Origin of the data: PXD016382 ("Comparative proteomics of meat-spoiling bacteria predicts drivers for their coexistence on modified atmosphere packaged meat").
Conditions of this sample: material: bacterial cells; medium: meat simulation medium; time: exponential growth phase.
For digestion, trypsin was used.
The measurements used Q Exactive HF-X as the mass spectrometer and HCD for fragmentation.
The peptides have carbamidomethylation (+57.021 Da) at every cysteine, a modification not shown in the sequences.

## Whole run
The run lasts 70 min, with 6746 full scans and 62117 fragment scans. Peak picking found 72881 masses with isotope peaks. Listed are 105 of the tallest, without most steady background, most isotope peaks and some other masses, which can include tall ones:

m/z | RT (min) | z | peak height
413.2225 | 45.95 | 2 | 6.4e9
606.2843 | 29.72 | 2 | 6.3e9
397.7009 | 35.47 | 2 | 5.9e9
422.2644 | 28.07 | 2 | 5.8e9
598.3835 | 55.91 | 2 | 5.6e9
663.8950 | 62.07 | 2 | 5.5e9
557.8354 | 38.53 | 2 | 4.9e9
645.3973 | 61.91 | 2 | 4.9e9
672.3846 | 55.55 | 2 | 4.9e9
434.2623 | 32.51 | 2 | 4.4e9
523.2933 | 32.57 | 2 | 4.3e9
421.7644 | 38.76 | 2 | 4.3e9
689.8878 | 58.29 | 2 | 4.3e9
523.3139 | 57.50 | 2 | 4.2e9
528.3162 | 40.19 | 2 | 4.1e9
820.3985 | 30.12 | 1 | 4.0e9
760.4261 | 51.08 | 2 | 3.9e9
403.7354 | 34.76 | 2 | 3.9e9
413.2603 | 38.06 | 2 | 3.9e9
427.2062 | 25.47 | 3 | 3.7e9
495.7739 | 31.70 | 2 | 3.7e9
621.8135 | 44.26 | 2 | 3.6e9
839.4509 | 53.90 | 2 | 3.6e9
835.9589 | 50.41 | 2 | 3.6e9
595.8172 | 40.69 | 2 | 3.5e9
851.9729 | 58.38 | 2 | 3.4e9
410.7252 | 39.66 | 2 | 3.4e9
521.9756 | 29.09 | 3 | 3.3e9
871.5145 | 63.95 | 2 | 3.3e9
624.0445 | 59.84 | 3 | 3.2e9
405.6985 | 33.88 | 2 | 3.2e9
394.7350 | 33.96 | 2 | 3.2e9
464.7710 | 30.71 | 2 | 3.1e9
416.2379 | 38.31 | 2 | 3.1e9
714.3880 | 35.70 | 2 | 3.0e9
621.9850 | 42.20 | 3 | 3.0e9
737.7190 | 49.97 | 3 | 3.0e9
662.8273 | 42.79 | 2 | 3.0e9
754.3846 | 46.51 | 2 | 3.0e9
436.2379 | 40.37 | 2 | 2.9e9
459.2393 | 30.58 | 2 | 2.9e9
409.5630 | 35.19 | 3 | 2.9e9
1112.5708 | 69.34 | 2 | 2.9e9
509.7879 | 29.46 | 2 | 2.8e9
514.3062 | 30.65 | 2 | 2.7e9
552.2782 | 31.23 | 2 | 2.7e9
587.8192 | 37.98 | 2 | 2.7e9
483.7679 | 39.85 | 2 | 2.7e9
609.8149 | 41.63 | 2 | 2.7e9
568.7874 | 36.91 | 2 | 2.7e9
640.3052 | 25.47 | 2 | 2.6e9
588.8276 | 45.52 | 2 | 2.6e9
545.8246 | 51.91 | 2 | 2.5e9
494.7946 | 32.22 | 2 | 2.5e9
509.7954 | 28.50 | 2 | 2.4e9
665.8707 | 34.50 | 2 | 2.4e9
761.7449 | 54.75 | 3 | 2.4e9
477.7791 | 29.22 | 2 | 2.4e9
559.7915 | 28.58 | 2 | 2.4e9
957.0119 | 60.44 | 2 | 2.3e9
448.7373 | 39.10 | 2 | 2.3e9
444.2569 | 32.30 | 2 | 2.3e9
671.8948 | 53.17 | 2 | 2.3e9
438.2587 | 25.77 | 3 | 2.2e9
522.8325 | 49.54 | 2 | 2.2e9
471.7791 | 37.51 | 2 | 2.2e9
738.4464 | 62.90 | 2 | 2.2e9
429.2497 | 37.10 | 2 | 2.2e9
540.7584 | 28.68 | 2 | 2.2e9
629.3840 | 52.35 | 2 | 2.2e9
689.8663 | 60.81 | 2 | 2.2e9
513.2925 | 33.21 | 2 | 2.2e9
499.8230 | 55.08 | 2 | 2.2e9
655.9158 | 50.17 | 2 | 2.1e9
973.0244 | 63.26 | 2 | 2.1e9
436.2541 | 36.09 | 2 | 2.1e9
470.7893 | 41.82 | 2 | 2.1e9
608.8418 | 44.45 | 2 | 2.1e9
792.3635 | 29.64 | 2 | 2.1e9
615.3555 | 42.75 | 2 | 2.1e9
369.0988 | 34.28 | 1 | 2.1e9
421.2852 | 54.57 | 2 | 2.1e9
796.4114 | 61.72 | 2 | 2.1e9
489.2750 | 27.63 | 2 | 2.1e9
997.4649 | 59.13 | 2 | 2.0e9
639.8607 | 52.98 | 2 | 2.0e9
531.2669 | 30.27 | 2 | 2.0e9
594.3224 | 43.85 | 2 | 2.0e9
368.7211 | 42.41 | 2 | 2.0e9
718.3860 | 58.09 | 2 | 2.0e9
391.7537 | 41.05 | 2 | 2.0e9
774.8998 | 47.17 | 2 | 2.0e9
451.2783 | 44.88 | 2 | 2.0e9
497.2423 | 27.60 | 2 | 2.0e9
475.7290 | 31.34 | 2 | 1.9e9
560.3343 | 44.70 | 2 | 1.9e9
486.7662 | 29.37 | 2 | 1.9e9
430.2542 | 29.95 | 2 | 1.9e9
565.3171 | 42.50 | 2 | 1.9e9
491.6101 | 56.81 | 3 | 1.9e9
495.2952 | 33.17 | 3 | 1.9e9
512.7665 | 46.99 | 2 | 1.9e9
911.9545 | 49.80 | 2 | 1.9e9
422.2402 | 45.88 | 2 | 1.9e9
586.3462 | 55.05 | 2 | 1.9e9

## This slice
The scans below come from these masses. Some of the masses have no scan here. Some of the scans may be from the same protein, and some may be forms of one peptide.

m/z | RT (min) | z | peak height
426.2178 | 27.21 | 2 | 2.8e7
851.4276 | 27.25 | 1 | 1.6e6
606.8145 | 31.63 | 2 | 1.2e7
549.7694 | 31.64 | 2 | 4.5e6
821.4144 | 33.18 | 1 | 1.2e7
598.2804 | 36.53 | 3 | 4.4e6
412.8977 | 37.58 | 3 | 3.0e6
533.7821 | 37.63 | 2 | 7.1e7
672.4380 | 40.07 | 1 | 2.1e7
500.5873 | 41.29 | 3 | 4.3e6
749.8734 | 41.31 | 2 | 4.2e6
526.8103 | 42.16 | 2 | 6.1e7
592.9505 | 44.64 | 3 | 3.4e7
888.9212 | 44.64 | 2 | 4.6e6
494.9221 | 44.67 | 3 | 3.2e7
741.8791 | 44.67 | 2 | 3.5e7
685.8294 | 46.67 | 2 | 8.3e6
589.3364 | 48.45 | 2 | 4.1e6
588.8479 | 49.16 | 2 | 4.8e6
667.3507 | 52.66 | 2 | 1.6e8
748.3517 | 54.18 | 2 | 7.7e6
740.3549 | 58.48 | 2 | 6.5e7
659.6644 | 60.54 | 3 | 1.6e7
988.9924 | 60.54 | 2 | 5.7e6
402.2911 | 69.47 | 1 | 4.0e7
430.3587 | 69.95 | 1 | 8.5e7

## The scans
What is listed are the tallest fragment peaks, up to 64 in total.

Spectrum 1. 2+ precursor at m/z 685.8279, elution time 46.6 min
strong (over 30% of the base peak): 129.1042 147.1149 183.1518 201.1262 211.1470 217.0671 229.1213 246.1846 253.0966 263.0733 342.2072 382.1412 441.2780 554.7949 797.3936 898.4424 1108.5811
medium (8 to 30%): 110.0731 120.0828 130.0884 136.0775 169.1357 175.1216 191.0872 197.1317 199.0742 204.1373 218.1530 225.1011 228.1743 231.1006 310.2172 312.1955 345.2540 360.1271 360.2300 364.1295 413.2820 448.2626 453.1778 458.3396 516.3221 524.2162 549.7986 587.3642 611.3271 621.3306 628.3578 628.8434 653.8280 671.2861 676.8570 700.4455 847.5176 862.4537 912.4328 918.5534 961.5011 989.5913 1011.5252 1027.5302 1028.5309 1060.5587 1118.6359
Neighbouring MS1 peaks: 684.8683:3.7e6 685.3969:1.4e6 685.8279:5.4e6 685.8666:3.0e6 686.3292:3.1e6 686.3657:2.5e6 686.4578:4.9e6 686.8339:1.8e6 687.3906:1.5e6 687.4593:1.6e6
Ion assignments: 120.08 (imm. F) | 129.10 (y1-H2O) | 130.09 (y1-NH3) | 136.08 (imm. Y) | 147.11 (y1) | 199.07 (b2-CH4SO) | 263.07 (b2) | 312.20 (internal-PIT) | 360.13 (b3) | 448.26 (y4) | 554.79 (y10^2+) | 611.33 (y5) | 653.83 (precursor-CH4SO^2+) | 797.39 (y7) | 898.44 (y8) | 1011.53 (y9) | 1108.58 (y10)
Candidates:
  M[+15.9949]DPITGEYGPFK (prob. 99%)

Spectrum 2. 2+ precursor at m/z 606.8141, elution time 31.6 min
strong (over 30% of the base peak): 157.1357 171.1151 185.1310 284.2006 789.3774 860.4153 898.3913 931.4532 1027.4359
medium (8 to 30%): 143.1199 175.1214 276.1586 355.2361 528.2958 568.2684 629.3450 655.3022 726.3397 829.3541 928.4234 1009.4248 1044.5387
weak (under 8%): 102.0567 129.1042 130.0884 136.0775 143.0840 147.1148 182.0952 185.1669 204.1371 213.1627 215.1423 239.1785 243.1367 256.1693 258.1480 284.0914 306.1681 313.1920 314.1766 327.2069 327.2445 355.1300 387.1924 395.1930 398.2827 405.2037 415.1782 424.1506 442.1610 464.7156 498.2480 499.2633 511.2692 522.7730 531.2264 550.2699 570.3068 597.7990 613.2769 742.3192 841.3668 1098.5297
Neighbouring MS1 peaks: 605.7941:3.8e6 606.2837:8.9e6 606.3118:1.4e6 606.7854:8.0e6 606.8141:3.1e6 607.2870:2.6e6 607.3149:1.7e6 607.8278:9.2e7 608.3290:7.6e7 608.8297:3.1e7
Ion assignments: 102.06 (imm. E) | 143.12 (a2) | 171.12 (b2) | 175.12 (y1) | 284.20 (b3) | 415.18 (y7^2+) | 464.72 (y8^2+) | 498.25 (y4) | 597.80 (precursor-NH3^2+) | 613.28 (y5) | 742.32 (y6) | 829.35 (y7) | 928.42 (y8) | 1098.53 (y10)
Candidates:
  IGIVSEDEGHR isolated at M+1 (prob. 99%)

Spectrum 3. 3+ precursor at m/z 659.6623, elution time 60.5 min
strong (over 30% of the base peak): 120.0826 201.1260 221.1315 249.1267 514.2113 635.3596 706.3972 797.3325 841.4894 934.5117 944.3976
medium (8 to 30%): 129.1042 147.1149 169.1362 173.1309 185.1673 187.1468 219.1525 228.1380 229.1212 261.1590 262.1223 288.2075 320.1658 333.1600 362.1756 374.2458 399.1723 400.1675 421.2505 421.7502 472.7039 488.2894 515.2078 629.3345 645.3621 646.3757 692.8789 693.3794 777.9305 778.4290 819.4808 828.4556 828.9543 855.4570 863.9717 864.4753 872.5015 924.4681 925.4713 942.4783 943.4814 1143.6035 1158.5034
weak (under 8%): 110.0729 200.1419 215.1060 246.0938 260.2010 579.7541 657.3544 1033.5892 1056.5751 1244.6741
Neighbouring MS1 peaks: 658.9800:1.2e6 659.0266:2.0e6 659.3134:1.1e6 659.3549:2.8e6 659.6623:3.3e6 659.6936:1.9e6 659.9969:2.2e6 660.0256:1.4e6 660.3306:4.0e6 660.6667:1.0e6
Ion assignments: 110.07 (imm. H) | 120.08 (imm. F) | 129.10 (y1-H2O) | 147.11 (y1) | 261.16 (y2) | 333.16 (internal-AFN) | 362.18 (internal-FVD) | 374.25 (y3) | 399.17 (b7^2+) | 400.17 (b3) | 472.70 (b8^2+) | 488.29 (y4) | 514.21 (b4) | 579.75 (b10^2+) | 635.36 (y5) | 706.40 (y6) | 797.33 (b7) | 819.48 (y7) | 934.51 (y8) | 944.40 (b8) | 1033.59 (y9) | 1158.50 (b10)
Candidates:
  DFHNPGEFVDLAFNLNK (prob. 99%)

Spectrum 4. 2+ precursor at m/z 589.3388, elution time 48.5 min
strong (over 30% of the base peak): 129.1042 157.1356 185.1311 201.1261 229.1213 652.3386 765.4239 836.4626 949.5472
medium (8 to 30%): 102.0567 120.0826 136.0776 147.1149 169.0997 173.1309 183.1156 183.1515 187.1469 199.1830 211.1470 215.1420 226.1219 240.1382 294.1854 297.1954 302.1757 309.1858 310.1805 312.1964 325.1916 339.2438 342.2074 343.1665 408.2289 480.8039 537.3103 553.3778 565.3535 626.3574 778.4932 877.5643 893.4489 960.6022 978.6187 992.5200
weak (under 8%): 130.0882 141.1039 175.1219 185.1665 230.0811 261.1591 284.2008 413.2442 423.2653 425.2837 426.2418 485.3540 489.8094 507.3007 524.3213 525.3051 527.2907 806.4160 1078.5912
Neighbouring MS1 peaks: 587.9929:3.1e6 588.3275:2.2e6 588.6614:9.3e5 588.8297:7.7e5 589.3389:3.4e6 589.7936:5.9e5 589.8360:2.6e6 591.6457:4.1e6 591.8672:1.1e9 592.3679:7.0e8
Ion assignments: 102.06 (imm. E) | 129.10 (y1-H2O) | 130.09 (y1-NH3) | 136.08 (imm. Y) | 147.11 (y1) | 157.14 (internal-IA-CO) | 185.13 (internal-IA) | 201.13 (a2) | 229.12 (b2) | 230.08 (internal-N[+0.9840]N) | 310.18 (y2) | 342.21 (b3) | 343.17 (internal-LN[+0.9840]N) | 413.24 (b4) | 423.27 (y3) | 537.31 (y4) | 652.34 (y5) | 765.42 (y6) | 836.46 (y7) | 949.55 (y8) | 1078.59 (y9)
Candidates:
  VEIALN[+0.9840]NIYK (prob. 95%)

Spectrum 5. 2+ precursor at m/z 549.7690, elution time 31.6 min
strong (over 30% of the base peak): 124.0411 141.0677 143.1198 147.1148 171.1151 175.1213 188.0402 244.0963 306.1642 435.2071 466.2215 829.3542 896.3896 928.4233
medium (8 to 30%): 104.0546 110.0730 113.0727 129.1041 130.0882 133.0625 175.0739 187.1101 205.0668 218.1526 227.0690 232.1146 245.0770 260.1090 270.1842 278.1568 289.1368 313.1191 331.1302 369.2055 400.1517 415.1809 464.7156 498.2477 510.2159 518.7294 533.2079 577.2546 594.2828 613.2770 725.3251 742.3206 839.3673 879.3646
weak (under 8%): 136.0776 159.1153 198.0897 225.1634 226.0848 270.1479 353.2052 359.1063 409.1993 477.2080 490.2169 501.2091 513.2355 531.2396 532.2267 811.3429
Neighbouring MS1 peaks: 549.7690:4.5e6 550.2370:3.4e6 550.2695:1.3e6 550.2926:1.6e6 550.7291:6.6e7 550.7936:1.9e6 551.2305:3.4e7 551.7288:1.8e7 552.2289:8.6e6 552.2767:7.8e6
Ion assignments: 110.07 (imm. H) | 143.12 (a2) | 171.12 (b2) | 175.12 (y1) | 270.18 (b3) | 369.21 (y3) | 415.18 (y7^2+) | 464.72 (y8^2+) | 498.25 (y4) | 613.28 (y5) | 742.32 (y6) | 811.34 (y7-H2O) | 829.35 (y7) | 928.42 (y8)
Candidates:
  GIVSEDEGHR (prob. 99%)

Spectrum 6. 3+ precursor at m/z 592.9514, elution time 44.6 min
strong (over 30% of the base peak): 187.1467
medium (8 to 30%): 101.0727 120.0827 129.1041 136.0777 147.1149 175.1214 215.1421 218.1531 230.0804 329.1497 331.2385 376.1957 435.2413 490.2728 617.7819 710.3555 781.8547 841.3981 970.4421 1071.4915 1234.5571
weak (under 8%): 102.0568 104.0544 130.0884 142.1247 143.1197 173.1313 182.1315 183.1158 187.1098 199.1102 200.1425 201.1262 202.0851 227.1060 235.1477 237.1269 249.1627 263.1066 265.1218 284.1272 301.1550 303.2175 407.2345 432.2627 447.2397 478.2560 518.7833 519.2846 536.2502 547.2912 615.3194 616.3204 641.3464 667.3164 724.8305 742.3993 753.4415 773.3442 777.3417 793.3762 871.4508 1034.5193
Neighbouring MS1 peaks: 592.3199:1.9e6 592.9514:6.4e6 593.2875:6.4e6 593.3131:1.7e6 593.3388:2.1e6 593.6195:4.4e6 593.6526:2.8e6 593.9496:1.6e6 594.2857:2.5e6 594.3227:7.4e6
Ion assignments: 102.06 (imm. E) | 104.05 (imm. M) | 136.08 (imm. Y) | 175.12 (y1) | 187.15 (a2) | 202.09 (internal-ND-CO) | 215.14 (b2) | 230.08 (internal-ND) | 237.13 (internal-YT-CO) | 265.12 (internal-YT) | 303.22 (y2) | 329.15 (internal-NDV) | 432.26 (y3) | 536.25 (y8^2+) | 547.29 (y4) | 617.78 (y9^2+) | 667.32 (y10^2+) | 710.36 (y5) | 724.83 (y11^2+) | 773.34 (y12-NH3^2+) | 781.85 (y12^2+) | 841.40 (y6) | 970.44 (y7) | 1071.49 (y8) | 1234.56 (y9)
Candidates:
  TLNDVYTEMYDEKR (prob. 99%)

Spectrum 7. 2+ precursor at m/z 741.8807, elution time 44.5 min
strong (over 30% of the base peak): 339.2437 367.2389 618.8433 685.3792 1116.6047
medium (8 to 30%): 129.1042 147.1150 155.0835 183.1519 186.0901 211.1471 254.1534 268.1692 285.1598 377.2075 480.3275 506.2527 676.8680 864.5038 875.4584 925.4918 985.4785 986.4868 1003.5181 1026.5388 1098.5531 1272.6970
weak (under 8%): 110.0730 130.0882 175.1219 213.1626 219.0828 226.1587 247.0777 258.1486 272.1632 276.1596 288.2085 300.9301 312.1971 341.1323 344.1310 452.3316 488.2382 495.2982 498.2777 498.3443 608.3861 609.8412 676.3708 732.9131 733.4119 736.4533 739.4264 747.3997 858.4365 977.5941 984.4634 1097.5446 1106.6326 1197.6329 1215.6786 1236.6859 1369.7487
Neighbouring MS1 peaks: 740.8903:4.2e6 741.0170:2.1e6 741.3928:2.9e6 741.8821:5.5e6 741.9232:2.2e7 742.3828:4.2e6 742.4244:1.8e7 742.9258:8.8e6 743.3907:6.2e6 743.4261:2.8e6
Ion assignments: 129.10 (y1-H2O) | 130.09 (y1-NH3) | 147.12 (y1) | 219.08 (a2) | 247.08 (b2) | 344.13 (b3) | 609.84 (y11-H2O^2+) | 618.84 (y11^2+) | 739.43 (y6) | 925.49 (y8) | 1026.54 (y9) | 1236.69 (y11)
Candidates:
  MDPITGEYGPFKK (prob. 90%)

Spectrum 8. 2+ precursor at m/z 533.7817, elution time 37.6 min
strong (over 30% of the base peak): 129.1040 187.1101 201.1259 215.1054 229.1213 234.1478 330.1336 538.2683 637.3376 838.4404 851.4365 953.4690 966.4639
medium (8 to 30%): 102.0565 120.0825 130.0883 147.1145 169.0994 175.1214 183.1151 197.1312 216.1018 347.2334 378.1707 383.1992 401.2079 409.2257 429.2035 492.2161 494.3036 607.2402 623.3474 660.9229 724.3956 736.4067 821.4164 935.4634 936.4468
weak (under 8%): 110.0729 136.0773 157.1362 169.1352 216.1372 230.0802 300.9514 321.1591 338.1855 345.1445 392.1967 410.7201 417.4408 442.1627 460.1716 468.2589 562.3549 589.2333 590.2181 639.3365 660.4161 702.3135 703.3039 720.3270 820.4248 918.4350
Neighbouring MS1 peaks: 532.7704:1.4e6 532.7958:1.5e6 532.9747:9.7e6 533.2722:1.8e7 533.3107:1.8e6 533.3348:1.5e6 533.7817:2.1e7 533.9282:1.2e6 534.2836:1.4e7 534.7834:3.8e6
Ion assignments: 102.06 (imm. E) | 120.08 (imm. F) | 129.10 (y1-H2O) | 130.09 (y1-NH3) | 147.11 (y1) | 201.13 (a2) | 216.10 (internal-NT) | 216.14 (y2-H2O) | 229.12 (b2) | 230.08 (internal-DN) | 234.15 (y2) | 345.14 (internal-NTE) | 347.23 (y3) | 378.17 (internal-TEF) | 410.72 (y7-H2O^2+) | 460.17 (internal-DNTE) | 492.22 (internal-NTEF) | 494.30 (y4) | 623.35 (y5) | 702.31 (b6-H2O) | 703.30 (b6-NH3) | 720.33 (b6) | 724.40 (y6) | 820.42 (y7-H2O) | 821.42 (y7-NH3) | 838.44 (y7) | 935.46 (y8-H2O) | 936.45 (y8-NH3) | 953.47 (y8)
Candidates:
  IDNTEFISK (prob. 99%)
Likely interfering peptide: VDDVVEAYR, charge 2, m/z 533.27; its peaks: 175.12 (y1) | 215.11 (b2) | 330.13 (b3) | 338.19 (y2) | 409.23 (y3) | 429.20 (b4) | 538.27 (y4) | 637.34 (y5) | 736.41 (y6) | 851.44 (y7) | 966.46 (y8)

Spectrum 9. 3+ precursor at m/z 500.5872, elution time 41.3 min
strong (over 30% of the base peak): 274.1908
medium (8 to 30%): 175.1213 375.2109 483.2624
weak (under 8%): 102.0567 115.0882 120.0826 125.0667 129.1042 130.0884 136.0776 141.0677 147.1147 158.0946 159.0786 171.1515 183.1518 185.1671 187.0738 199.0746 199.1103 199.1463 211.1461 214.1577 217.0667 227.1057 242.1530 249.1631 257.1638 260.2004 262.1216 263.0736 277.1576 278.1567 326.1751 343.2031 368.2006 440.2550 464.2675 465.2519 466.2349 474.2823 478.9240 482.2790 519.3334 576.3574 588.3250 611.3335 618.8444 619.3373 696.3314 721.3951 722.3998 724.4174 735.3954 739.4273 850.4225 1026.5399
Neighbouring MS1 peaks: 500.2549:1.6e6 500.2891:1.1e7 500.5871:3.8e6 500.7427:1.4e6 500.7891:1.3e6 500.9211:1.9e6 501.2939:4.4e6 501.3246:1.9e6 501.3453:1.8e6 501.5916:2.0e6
Ion assignments: 102.06 (imm. E) | 120.08 (imm. F) | 129.10 (y1-H2O) | 130.09 (y1-NH3) | 136.08 (imm. Y) | 147.11 (y1) | 199.07 (b2-CH4SO) | 263.07 (b2) | 478.92 (precursor-CH4SO^3+) | 519.33 (y4) | 576.36 (y5) | 618.84 (y11^2+) | 696.33 (b7-CH4SO) | 722.40 (y6-NH3) | 739.43 (y6) | 1026.54 (y9)
Candidates:
  M[+15.9949]DPITGEYGPFKK isolated at M+1 (prob. 85%)

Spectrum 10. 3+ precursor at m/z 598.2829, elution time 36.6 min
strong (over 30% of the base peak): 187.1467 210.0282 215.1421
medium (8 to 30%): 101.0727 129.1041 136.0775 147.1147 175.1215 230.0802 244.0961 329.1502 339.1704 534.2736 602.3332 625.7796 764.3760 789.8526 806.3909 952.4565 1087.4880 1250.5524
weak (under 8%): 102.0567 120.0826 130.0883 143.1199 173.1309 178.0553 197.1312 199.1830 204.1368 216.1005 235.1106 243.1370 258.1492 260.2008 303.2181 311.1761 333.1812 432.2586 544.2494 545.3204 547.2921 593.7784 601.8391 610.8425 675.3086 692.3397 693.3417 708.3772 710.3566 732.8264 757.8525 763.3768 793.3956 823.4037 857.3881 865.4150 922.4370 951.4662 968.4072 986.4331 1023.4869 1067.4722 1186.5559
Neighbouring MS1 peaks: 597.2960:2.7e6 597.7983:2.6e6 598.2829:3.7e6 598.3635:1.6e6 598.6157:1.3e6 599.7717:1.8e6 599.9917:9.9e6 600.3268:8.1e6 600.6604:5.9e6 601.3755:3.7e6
Against scan 6, this peptide measures about 15.99 Da heavier. Recurring here: scan 6's b2, y1, y2, y3, y4 and y5. Shifted by that mass, divided by the ion's charge: that scan's y6 to 857.39, y7 to 986.43, y8 to 1087.49, y8^2+ to 544.25, y9 to 1250.55.
Ion assignments: 102.06 (imm. E) | 136.08 (imm. Y) | 175.12 (y1) | 187.15 (a2) | 197.13 (b2-H2O) | 215.14 (b2) | 230.08 (internal-ND) | 258.15 (internal-EK) | 303.22 (y2) | 311.18 (b3-H2O) | 329.15 (internal-NDV) | 432.26 (y3) | 544.25 (y8^2+) | 547.29 (y4) | 593.78 (y9-CH4SO^2+) | 625.78 (y9^2+) | 675.31 (y10^2+) | 692.34 (y5-H2O) | 710.36 (y5) | 732.83 (y11^2+) | 757.85 (y12-CH4SO^2+) | 789.85 (y12^2+) | 793.40 (y6-CH4SO) | 857.39 (y6) | 922.44 (y7-CH4SO) | 986.43 (y7) | 1023.49 (y8-CH4SO) | 1087.49 (y8) | 1186.56 (y9-CH4SO) | 1250.55 (y9)
Candidates:
  TLNDVYTEM[+15.9949]YDEKR (prob. 99%)

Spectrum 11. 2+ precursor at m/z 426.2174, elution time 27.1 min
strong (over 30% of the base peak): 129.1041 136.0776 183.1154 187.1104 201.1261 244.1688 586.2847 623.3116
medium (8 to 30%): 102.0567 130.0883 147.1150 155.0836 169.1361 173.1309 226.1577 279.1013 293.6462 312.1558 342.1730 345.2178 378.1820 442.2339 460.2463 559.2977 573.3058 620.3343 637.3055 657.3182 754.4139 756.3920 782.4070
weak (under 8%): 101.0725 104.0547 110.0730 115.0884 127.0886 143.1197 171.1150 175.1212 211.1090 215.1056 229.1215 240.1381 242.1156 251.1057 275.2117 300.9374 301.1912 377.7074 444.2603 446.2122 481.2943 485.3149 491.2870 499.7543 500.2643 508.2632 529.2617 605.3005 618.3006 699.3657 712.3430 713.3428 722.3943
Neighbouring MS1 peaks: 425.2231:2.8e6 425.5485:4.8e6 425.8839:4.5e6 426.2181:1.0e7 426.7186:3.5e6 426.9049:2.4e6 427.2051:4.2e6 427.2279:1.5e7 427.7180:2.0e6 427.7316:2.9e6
Ion assignments: 102.06 (a1) | 129.10 (y1-H2O) | 130.09 (y1-NH3) | 136.08 (imm. Y) | 147.12 (y1) | 201.13 (a2) | 211.11 (b2-H2O) | 226.16 (y2-H2O) | 229.12 (b2) | 244.17 (y2) | 312.16 (y5^2+) | 345.22 (y3) | 442.23 (y4-H2O) | 460.25 (y4) | 605.30 (y5-H2O) | 623.31 (y5)
Candidates:
  EVYDTPK (prob. 99%)
Likely interfering peptide: KMDALVESEKK, charge 3, m/z 426.57; its peaks: 275.21 (y2) | 446.21 (b4) | 491.29 (y4) | 559.30 (b5) | 620.33 (y5)

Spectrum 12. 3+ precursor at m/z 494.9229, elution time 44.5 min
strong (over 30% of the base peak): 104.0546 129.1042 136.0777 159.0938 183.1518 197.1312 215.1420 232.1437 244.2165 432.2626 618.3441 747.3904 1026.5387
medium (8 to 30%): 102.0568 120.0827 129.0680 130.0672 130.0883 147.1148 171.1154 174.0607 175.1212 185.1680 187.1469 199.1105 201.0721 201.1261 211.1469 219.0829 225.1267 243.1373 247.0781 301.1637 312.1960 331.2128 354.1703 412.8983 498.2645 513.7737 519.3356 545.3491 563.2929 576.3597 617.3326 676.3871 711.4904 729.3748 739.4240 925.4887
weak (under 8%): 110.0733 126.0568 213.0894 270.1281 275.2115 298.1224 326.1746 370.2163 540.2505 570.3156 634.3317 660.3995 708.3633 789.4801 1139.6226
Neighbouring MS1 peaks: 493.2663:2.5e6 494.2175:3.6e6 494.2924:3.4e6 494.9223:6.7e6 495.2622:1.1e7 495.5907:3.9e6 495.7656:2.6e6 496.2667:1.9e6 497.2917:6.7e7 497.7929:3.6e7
The same neutral mass as scan 7, at another charge and at about the same time. The peaks in common include that scan's b2, y1, y6, y8 and y9.
Ion assignments: 102.06 (imm. E) | 104.05 (imm. M) | 120.08 (imm. F) | 129.10 (y1-H2O) | 130.09 (y1-NH3) | 136.08 (imm. Y) | 147.11 (y1) | 219.08 (a2) | 247.08 (b2) | 275.21 (y2) | 326.17 (internal-DPI) | 370.22 (y6^2+) | 412.90 (y11^3+) | 498.26 (internal-PITGE) | 513.77 (y9^2+) | 519.34 (y4) | 540.25 (b5-H2O) | 570.32 (y10^2+) | 576.36 (y5) | 739.42 (y6) | 925.49 (y8) | 1026.54 (y9) | 1139.62 (y10)
Candidates:
  MDPITGEYGPFKK (prob. 99%)
Likely interfering peptide: TPIMIVSAR, charge 2, m/z 494.29; its peaks: 175.12 (y1) | 199.11 (b2) | 312.20 (b3) | 432.26 (y4) | 545.35 (y5) | 676.39 (y6) | 789.48 (y7)

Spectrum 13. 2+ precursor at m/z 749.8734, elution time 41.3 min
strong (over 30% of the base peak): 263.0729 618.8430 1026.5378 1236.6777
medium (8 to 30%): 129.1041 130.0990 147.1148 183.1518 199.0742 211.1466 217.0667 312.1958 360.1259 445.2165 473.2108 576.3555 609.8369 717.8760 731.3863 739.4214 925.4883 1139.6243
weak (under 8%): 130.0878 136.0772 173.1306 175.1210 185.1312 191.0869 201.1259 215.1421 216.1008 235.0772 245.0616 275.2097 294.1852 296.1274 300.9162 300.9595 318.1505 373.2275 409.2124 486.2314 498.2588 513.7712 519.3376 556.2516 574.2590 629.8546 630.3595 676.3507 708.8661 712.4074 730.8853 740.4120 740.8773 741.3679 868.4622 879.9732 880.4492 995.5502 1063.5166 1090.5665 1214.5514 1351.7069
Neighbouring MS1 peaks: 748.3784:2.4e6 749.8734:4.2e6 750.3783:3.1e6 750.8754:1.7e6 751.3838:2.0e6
Compared with scan 12, the neutral mass is about 15.99 Da heavier. Recurring here: that scan's y2, y4, y5, y6, y8, y9, y9^2+ and y10.
Ion assignments: 129.10 (y1-H2O) | 130.09 (y1-NH3) | 136.08 (imm. Y) | 147.11 (y1) | 183.15 (internal-PI-CO) | 199.07 (b2-CH4SO) | 211.15 (internal-PI) | 215.14 (internal-IT) | 235.08 (a2) | 245.06 (b2-H2O) | 263.07 (b2) | 275.21 (y2) | 294.19 (internal-PIT-H2O) | 296.13 (b3-CH4SO) | 312.20 (internal-PIT) | 318.15 (internal-YGP) | 360.13 (b3) | 373.23 (internal-PFK) | 409.21 (b4-CH4SO) | 445.22 (a4) | 473.21 (b4) | 498.26 (internal-PITGE) | 513.77 (y9^2+) | 519.34 (y4) | 556.25 (b5-H2O) | 574.26 (b5) | 576.36 (y5) | 609.84 (y11-H2O^2+) | 618.84 (y11^2+) | 676.35 (y12^2+) | 717.88 (precursor-CH4SO^2+) | 739.42 (y6) | 740.88 (precursor-H2O^2+) | 741.37 (precursor-NH3^2+) | 868.46 (y7) | 925.49 (y8) | 1026.54 (y9) | 1139.62 (y10) | 1236.68 (y11) | 1351.71 (y12)
Candidates:
  M[+15.9949]DPITGEYGPFKK (prob. 99%)

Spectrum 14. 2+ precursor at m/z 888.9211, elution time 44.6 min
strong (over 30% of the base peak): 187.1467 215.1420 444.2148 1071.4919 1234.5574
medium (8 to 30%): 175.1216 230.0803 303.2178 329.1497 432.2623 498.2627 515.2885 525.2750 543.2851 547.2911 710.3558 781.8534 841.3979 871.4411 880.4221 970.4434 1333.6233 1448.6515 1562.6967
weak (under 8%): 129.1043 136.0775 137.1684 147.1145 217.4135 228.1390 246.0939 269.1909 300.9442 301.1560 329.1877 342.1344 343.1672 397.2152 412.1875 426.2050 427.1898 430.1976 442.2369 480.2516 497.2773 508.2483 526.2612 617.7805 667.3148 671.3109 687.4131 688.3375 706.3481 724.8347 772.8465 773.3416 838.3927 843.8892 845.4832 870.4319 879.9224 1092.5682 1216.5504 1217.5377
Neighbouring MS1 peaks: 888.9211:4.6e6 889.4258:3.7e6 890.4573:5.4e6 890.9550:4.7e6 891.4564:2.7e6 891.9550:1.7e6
Same neutral mass as scan 6, in a different charge state and at about the same time. Recurring here: scan 6's y6, y7, y8, y9, y9^2+, y10^2+, y11^2+ and y12^2+.
Ion assignments: 136.08 (imm. Y) | 175.12 (y1) | 187.15 (a2) | 215.14 (b2) | 228.14 (internal-LN) | 230.08 (internal-ND) | 303.22 (y2) | 329.15 (internal-NDV) | 329.19 (b3) | 343.17 (internal-LND) | 426.21 (b4-H2O) | 427.19 (b4-NH3) | 432.26 (y3) | 442.24 (internal-LNDV) | 444.21 (b4) | 515.29 (a5) | 525.28 (b5-H2O) | 526.26 (b5-NH3) | 543.29 (b5) | 547.29 (y4) | 617.78 (y9^2+) | 667.31 (y10^2+) | 688.34 (b6-H2O) | 706.35 (b6) | 710.36 (y5) | 724.83 (y11^2+) | 772.85 (y12-H2O^2+) | 773.34 (y12-NH3^2+) | 781.85 (y12^2+) | 838.39 (y13^2+) | 841.40 (y6) | 879.92 (precursor-H2O^2+) | 880.42 (precursor-H2O^2+ M+1) | 970.44 (y7) | 1071.49 (y8) | 1216.55 (y9-H2O) | 1217.54 (y9-NH3) | 1234.56 (y9) | 1333.62 (y10) | 1448.65 (y11) | 1562.70 (y12)
Candidates:
  TLNDVYTEMYDEKR (prob. 99%)

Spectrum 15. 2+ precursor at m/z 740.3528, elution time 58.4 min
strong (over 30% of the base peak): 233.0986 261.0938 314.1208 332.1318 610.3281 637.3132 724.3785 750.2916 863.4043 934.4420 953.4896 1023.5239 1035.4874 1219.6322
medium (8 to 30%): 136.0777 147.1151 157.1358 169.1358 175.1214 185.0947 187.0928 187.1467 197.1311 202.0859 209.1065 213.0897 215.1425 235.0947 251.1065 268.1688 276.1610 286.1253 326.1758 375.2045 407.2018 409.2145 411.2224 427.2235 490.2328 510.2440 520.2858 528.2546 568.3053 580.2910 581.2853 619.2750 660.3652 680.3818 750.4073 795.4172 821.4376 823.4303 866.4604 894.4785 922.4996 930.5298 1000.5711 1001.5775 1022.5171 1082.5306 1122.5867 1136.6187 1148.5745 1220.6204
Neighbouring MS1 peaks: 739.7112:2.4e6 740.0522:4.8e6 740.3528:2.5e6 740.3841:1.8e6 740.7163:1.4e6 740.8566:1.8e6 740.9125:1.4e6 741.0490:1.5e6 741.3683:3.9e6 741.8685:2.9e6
Ion assignments: 175.12 (y1) | 233.10 (a2) | 261.09 (b2) | 314.12 (b3-H2O) | 332.13 (b3) | 375.20 (y3) | 490.23 (y4) | 528.25 (b5-H2O) | 619.28 (y5) | 863.40 (y7) | 934.44 (y8) | 1035.49 (y9) | 1148.57 (y10)
Candidates:
  EMALTALMEDAER (prob. 99%)
Likely interfering peptide: AHASNVGIASNLESAAGFLMEK, charge 3, m/z 739.71; its peaks: 147.12 (y1) | 209.11 (b2) | 276.16 (y2) | 407.20 (y3) | 520.29 (y4) | 580.29 (b6) | 637.31 (b7) | 724.38 (y6) | 795.42 (y7) | 821.44 (b9) | 866.46 (y8) | 953.49 (y9) | 1022.52 (b11) | 1082.53 (y10)

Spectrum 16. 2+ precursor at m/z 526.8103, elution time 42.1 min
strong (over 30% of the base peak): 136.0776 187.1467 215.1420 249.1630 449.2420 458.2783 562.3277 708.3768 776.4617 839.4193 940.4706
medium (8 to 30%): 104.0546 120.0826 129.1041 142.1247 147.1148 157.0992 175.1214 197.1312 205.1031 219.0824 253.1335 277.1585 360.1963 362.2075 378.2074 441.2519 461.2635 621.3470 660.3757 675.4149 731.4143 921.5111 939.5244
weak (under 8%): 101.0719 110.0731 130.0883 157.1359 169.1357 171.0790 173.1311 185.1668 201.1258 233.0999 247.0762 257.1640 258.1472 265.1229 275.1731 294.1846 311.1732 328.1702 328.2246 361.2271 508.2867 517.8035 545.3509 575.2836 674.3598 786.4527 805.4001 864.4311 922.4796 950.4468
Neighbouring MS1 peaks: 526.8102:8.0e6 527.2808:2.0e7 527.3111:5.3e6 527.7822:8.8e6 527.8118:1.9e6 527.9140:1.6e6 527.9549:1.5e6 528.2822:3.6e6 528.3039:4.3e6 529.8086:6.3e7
Ion assignments: 101.07 (imm. Q) | 129.10 (y1-H2O) | 130.09 (y1-NH3) | 136.08 (imm. Y) | 147.11 (y1) | 173.13 (internal-IS-CO) | 187.15 (internal-TL-CO) | 197.13 (internal-TL-H2O) | 201.13 (internal-IS) | 215.14 (internal-TL) | 249.16 (a2) | 257.16 (y2-H2O) | 258.15 (y2-NH3) | 265.12 (internal-YT) | 275.17 (y2) | 277.16 (b2) | 328.22 (internal-TLI) | 360.20 (b3-H2O) | 362.21 (y3) | 378.21 (b3) | 449.24 (y4) | 461.26 (y8-H2O^2+) | 517.80 (precursor-H2O^2+) | 562.33 (y5) | 675.41 (y6) | 776.46 (y7) | 921.51 (y8-H2O) | 939.52 (y8)
Candidates:
  IYTLISSQK (prob. 99%)

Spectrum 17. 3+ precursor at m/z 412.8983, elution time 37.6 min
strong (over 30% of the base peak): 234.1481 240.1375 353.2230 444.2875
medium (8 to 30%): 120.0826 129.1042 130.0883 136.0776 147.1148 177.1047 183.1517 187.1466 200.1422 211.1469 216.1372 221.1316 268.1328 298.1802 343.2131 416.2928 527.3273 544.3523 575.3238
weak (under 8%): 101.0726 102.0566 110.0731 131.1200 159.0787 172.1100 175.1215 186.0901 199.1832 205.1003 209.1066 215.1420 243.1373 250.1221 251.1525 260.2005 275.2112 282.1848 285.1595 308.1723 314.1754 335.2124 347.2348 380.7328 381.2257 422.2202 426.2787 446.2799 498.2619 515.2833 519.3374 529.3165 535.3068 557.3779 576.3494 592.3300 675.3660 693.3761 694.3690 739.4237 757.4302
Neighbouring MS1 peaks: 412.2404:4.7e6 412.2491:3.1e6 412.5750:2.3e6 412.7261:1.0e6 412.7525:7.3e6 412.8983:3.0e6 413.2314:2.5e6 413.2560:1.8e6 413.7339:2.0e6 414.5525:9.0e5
Compared with scan 12, this peptide measures about 246.07 Da lighter. The peaks in common include that scan's y1, y2, y4 and y6.
Ion assignments: 102.06 (imm. E) | 120.08 (imm. F) | 129.10 (y1-H2O) | 130.09 (y1-NH3) | 136.08 (imm. Y) | 147.11 (y1) | 183.15 (a2) | 211.15 (b2) | 275.21 (y2) | 498.26 (b5) | 519.34 (y4) | 739.42 (y6)
Candidates:
  PITGEYGPFKK (prob. 90%)

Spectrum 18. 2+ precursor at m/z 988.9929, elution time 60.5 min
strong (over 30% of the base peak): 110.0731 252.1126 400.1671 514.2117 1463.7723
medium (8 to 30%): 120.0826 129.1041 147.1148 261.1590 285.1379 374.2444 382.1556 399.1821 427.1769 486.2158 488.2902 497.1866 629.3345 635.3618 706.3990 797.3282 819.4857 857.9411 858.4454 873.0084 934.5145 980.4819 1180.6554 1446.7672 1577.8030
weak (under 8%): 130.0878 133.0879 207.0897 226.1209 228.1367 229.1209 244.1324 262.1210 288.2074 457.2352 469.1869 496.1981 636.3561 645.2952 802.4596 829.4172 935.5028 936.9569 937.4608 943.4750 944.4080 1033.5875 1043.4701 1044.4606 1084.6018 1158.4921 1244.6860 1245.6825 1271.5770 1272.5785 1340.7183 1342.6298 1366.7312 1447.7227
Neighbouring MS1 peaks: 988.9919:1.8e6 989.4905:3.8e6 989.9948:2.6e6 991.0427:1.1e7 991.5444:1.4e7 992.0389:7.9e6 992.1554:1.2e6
Same neutral mass as scan 3, in a different charge state and at about the same time. Recurring here: that scan's y2, y3, y4, y5, y6, y7, y8 and y9.
Ion assignments: 110.07 (imm. H) | 120.08 (imm. F) | 129.10 (y1-H2O) | 130.09 (y1-NH3) | 147.11 (y1) | 228.14 (internal-NL) | 229.12 (internal-DL) | 244.13 (y2-NH3) | 252.11 (internal-HN) | 261.16 (y2) | 262.12 (internal-FN) | 285.14 (internal-FH) | 374.24 (y3) | 382.16 (b3-H2O) | 399.18 (internal-FHN) | 400.17 (b3) | 486.22 (a4) | 488.29 (y4) | 496.20 (b4-H2O) | 497.19 (b4-NH3) | 514.21 (b4) | 635.36 (y5) | 645.30 (internal-PGEFVD) | 706.40 (y6) | 797.33 (b7) | 802.46 (y7-NH3) | 819.49 (y7) | 857.94 (y15^2+) | 858.45 (y15^2+ M+1) | 934.51 (y8) | 944.41 (b8) | 980.48 (precursor-NH3^2+) | 1033.59 (y9) | 1043.47 (b9) | 1158.49 (b10) | 1180.66 (y10) | 1271.58 (b11) | 1272.58 (b11 M+1) | 1342.63 (b12) | 1366.73 (y12) | 1446.77 (y13-NH3) | 1463.77 (y13) | 1577.80 (y14)
Candidates:
  DFHNPGEFVDLAFNLNK (prob. 99%)

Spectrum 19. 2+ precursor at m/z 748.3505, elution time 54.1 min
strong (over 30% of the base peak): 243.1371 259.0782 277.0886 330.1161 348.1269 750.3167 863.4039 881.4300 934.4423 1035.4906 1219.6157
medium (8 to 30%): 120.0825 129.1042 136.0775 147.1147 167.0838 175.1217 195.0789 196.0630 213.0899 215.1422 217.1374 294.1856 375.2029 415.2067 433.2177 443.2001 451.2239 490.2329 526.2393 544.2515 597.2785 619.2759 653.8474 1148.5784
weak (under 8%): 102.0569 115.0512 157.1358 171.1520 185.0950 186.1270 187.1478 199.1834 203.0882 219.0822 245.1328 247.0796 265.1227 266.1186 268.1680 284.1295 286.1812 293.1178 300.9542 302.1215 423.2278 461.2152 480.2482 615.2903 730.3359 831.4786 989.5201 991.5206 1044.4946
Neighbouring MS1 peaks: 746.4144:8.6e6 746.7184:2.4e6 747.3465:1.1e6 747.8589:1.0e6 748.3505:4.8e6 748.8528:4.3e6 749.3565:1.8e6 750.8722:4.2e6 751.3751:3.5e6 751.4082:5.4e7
Against scan 15, the neutral mass is about 16.00 Da heavier. Shared peaks include scan 15's y1, y3, y4, y5, y7, y8, y9 and y10. Shifted by that mass: scan 15's b2 to 277.09, b3 to 348.13.
Ion assignments: 102.06 (a1) | 175.12 (y1) | 187.15 (internal-LT-CO) | 213.09 (b2-CH4SO) | 215.14 (internal-LT) | 219.08 (internal-M[+15.9949]A) | 245.13 (internal-LM) | 259.08 (b2-H2O) | 268.17 (internal-ALT-H2O) | 277.09 (b2) | 284.13 (b3-CH4SO) | 286.18 (internal-ALT) | 330.12 (b3-H2O) | 348.13 (b3) | 375.20 (y3) | 433.22 (a4) | 443.20 (b4-H2O) | 461.22 (b4) | 490.23 (y4) | 544.25 (b5-H2O) | 615.29 (b6-H2O) | 619.28 (y5) | 750.32 (y6) | 863.40 (y7) | 934.44 (y8) | 1035.49 (y9) | 1148.58 (y10) | 1219.62 (y11)
Candidates:
  EM[+15.9949]ALTALMEDAER (prob. 99%)

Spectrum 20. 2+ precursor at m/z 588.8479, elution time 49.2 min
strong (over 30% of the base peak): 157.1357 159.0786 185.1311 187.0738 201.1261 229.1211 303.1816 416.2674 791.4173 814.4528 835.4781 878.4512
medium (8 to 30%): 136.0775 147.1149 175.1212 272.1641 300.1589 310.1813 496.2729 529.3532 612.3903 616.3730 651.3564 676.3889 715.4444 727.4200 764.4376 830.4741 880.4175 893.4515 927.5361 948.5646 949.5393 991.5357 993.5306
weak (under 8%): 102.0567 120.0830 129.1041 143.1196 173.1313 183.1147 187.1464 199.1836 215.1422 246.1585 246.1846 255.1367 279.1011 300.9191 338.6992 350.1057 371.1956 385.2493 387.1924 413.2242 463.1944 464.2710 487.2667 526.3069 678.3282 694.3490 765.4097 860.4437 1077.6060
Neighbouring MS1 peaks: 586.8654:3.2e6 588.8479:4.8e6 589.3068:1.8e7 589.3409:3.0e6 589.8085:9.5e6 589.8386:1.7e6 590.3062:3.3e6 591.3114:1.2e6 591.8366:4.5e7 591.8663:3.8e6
Compared with scan 4, this peptide measures about 0.98 Da lighter. Shared peaks include scan 4's b2, y1 and y2. Shifted by that mass: that scan's y5 to 651.36, y6 to 764.44, y7 to 835.48, y8 to 948.56, y9 to 1077.61.
Ion assignments: 102.06 (imm. E) | 129.10 (y1-H2O) | 136.08 (imm. Y) | 147.11 (y1) | 201.13 (a2) | 229.12 (b2) | 310.18 (y2) | 651.36 (y5) | 764.44 (y6) | 835.48 (y7) | 948.56 (y8) | 1077.61 (y9)
Candidates:
  VEIALNNIYK (prob. 90%)
Likely interfering peptide: DALSDM[+15.9949]ILGAR, charge 2, m/z 589.31; its peaks: 175.12 (y1) | 187.07 (b2) | 246.16 (y2) | 300.16 (b3) | 303.18 (y3) | 387.19 (b4) | 416.27 (y4) | 529.35 (y5) | 676.39 (y6) | 791.42 (y7) | 878.45 (y8) | 991.54 (y9)

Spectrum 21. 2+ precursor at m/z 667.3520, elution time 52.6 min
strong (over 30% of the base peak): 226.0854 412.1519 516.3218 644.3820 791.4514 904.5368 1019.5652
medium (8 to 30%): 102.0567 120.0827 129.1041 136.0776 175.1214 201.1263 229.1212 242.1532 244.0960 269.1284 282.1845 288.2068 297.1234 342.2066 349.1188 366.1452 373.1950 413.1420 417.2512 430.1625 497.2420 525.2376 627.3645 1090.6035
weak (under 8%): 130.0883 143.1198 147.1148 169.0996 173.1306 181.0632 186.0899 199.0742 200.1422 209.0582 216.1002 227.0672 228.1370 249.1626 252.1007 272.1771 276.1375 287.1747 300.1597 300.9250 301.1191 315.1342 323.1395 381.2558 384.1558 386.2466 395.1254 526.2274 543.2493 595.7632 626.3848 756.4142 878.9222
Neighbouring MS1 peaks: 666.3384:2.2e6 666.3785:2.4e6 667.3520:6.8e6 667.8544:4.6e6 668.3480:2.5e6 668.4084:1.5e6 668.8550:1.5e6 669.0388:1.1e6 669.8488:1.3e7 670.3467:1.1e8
Ion assignments: 102.06 (a1) | 120.08 (imm. F) | 175.12 (y1) | 186.09 (internal-NA) | 200.14 (internal-QV-CO) | 201.13 (internal-DL-CO) | 216.10 (a2) | 226.09 (b2-H2O) | 227.07 (b2-NH3) | 228.14 (internal-QV) | 229.12 (internal-DL) | 244.10 (b2) | 276.14 (internal-FQ) | 288.21 (y2) | 297.12 (b3-H2O) | 300.16 (internal-ADL) | 301.12 (internal-NAD) | 315.13 (b3) | 342.21 (internal-VEI) | 412.15 (b4-H2O) | 417.25 (y3) | 430.16 (b4) | 516.32 (y4) | 525.24 (b5-H2O) | 543.25 (b5) | 644.38 (y5) | 791.45 (y6) | 904.54 (y7) | 1019.57 (y8) | 1090.60 (y9)
Candidates:
  ENADLFQVEIR (prob. 99%)

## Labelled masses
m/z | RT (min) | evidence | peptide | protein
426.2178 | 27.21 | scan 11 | EVYDTPK | ugpC
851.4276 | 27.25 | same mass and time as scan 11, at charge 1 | EVYDTPK | ugpC
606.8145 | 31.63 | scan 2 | IGIVSEDEGHR isolated at M+1 | DUF1507 domain-containing protein (A0A2R8A1F9)
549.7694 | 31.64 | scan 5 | GIVSEDEGHR | DUF1507 domain-containing protein (A0A2R8A1F9)
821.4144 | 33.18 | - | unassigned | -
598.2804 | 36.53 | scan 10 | TLNDVYTEM[+15.9949]YDEKR | DUF1507 domain-containing protein (A0A2R8A1F9)
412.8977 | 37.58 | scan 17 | PITGEYGPFKK | Lipoprotein (A0A7Z8CYJ7)
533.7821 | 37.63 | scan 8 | IDNTEFISK | ugpC
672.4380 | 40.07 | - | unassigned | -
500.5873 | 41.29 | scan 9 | M[+15.9949]DPITGEYGPFKK isolated at M+1 | Lipoprotein (A0A7Z8CYJ7)
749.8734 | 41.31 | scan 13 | M[+15.9949]DPITGEYGPFKK | Lipoprotein (A0A7Z8CYJ7)
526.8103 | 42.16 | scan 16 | IYTLISSQK | DUF1507 domain-containing protein (A0A2R8A1F9)
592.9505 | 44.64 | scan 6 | TLNDVYTEMYDEKR | DUF1507 domain-containing protein (A0A2R8A1F9)
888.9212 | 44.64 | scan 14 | TLNDVYTEMYDEKR | DUF1507 domain-containing protein (A0A2R8A1F9)
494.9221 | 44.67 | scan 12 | MDPITGEYGPFKK | Lipoprotein (A0A7Z8CYJ7)
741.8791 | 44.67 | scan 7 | MDPITGEYGPFKK | Lipoprotein (A0A7Z8CYJ7)
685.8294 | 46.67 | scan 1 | M[+15.9949]DPITGEYGPFK | Lipoprotein (A0A7Z8CYJ7)
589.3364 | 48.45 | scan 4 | VEIALN[+0.9840]NIYK | ugpC
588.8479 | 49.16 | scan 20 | VEIALNNIYK | ugpC
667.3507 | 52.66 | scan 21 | ENADLFQVEIR | Lipoprotein (A0A7Z8CYJ7)
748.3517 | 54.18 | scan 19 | EM[+15.9949]ALTALMEDAER | DUF1507 domain-containing protein (A0A2R8A1F9)
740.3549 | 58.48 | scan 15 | EMALTALMEDAER | DUF1507 domain-containing protein (A0A2R8A1F9)
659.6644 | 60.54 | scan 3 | DFHNPGEFVDLAFNLNK | ugpC
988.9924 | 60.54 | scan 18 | DFHNPGEFVDLAFNLNK | ugpC
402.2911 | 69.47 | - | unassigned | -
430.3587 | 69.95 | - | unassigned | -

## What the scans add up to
- Scans 1, 7, 9, 12, 13, 17 and 21: 4 peptides of Lipoprotein (CKN69_07230, A0A7Z8CYJ7). These scans cover residues 307-317 and 346-358 of its 363 residues.
- Scans 2, 5, 6, 10, 14, 15, 16 and 19: 5 peptides of DUF1507 domain-containing protein (CKN69_11195, A0A2R8A1F9). These scans cover residues 8-29, 61-71 and 79-92 of its 95 residues.
- Scans 3, 4, 8, 11, 18 and 20: 4 peptides of Sn-glycerol-3-phosphate ABC transporter ATP-binding protein UgpC (ugpC, A0AAW8RAK7). These scans cover residues 2-11, 222-228, 325-333 and 338-354 of its 367 residues.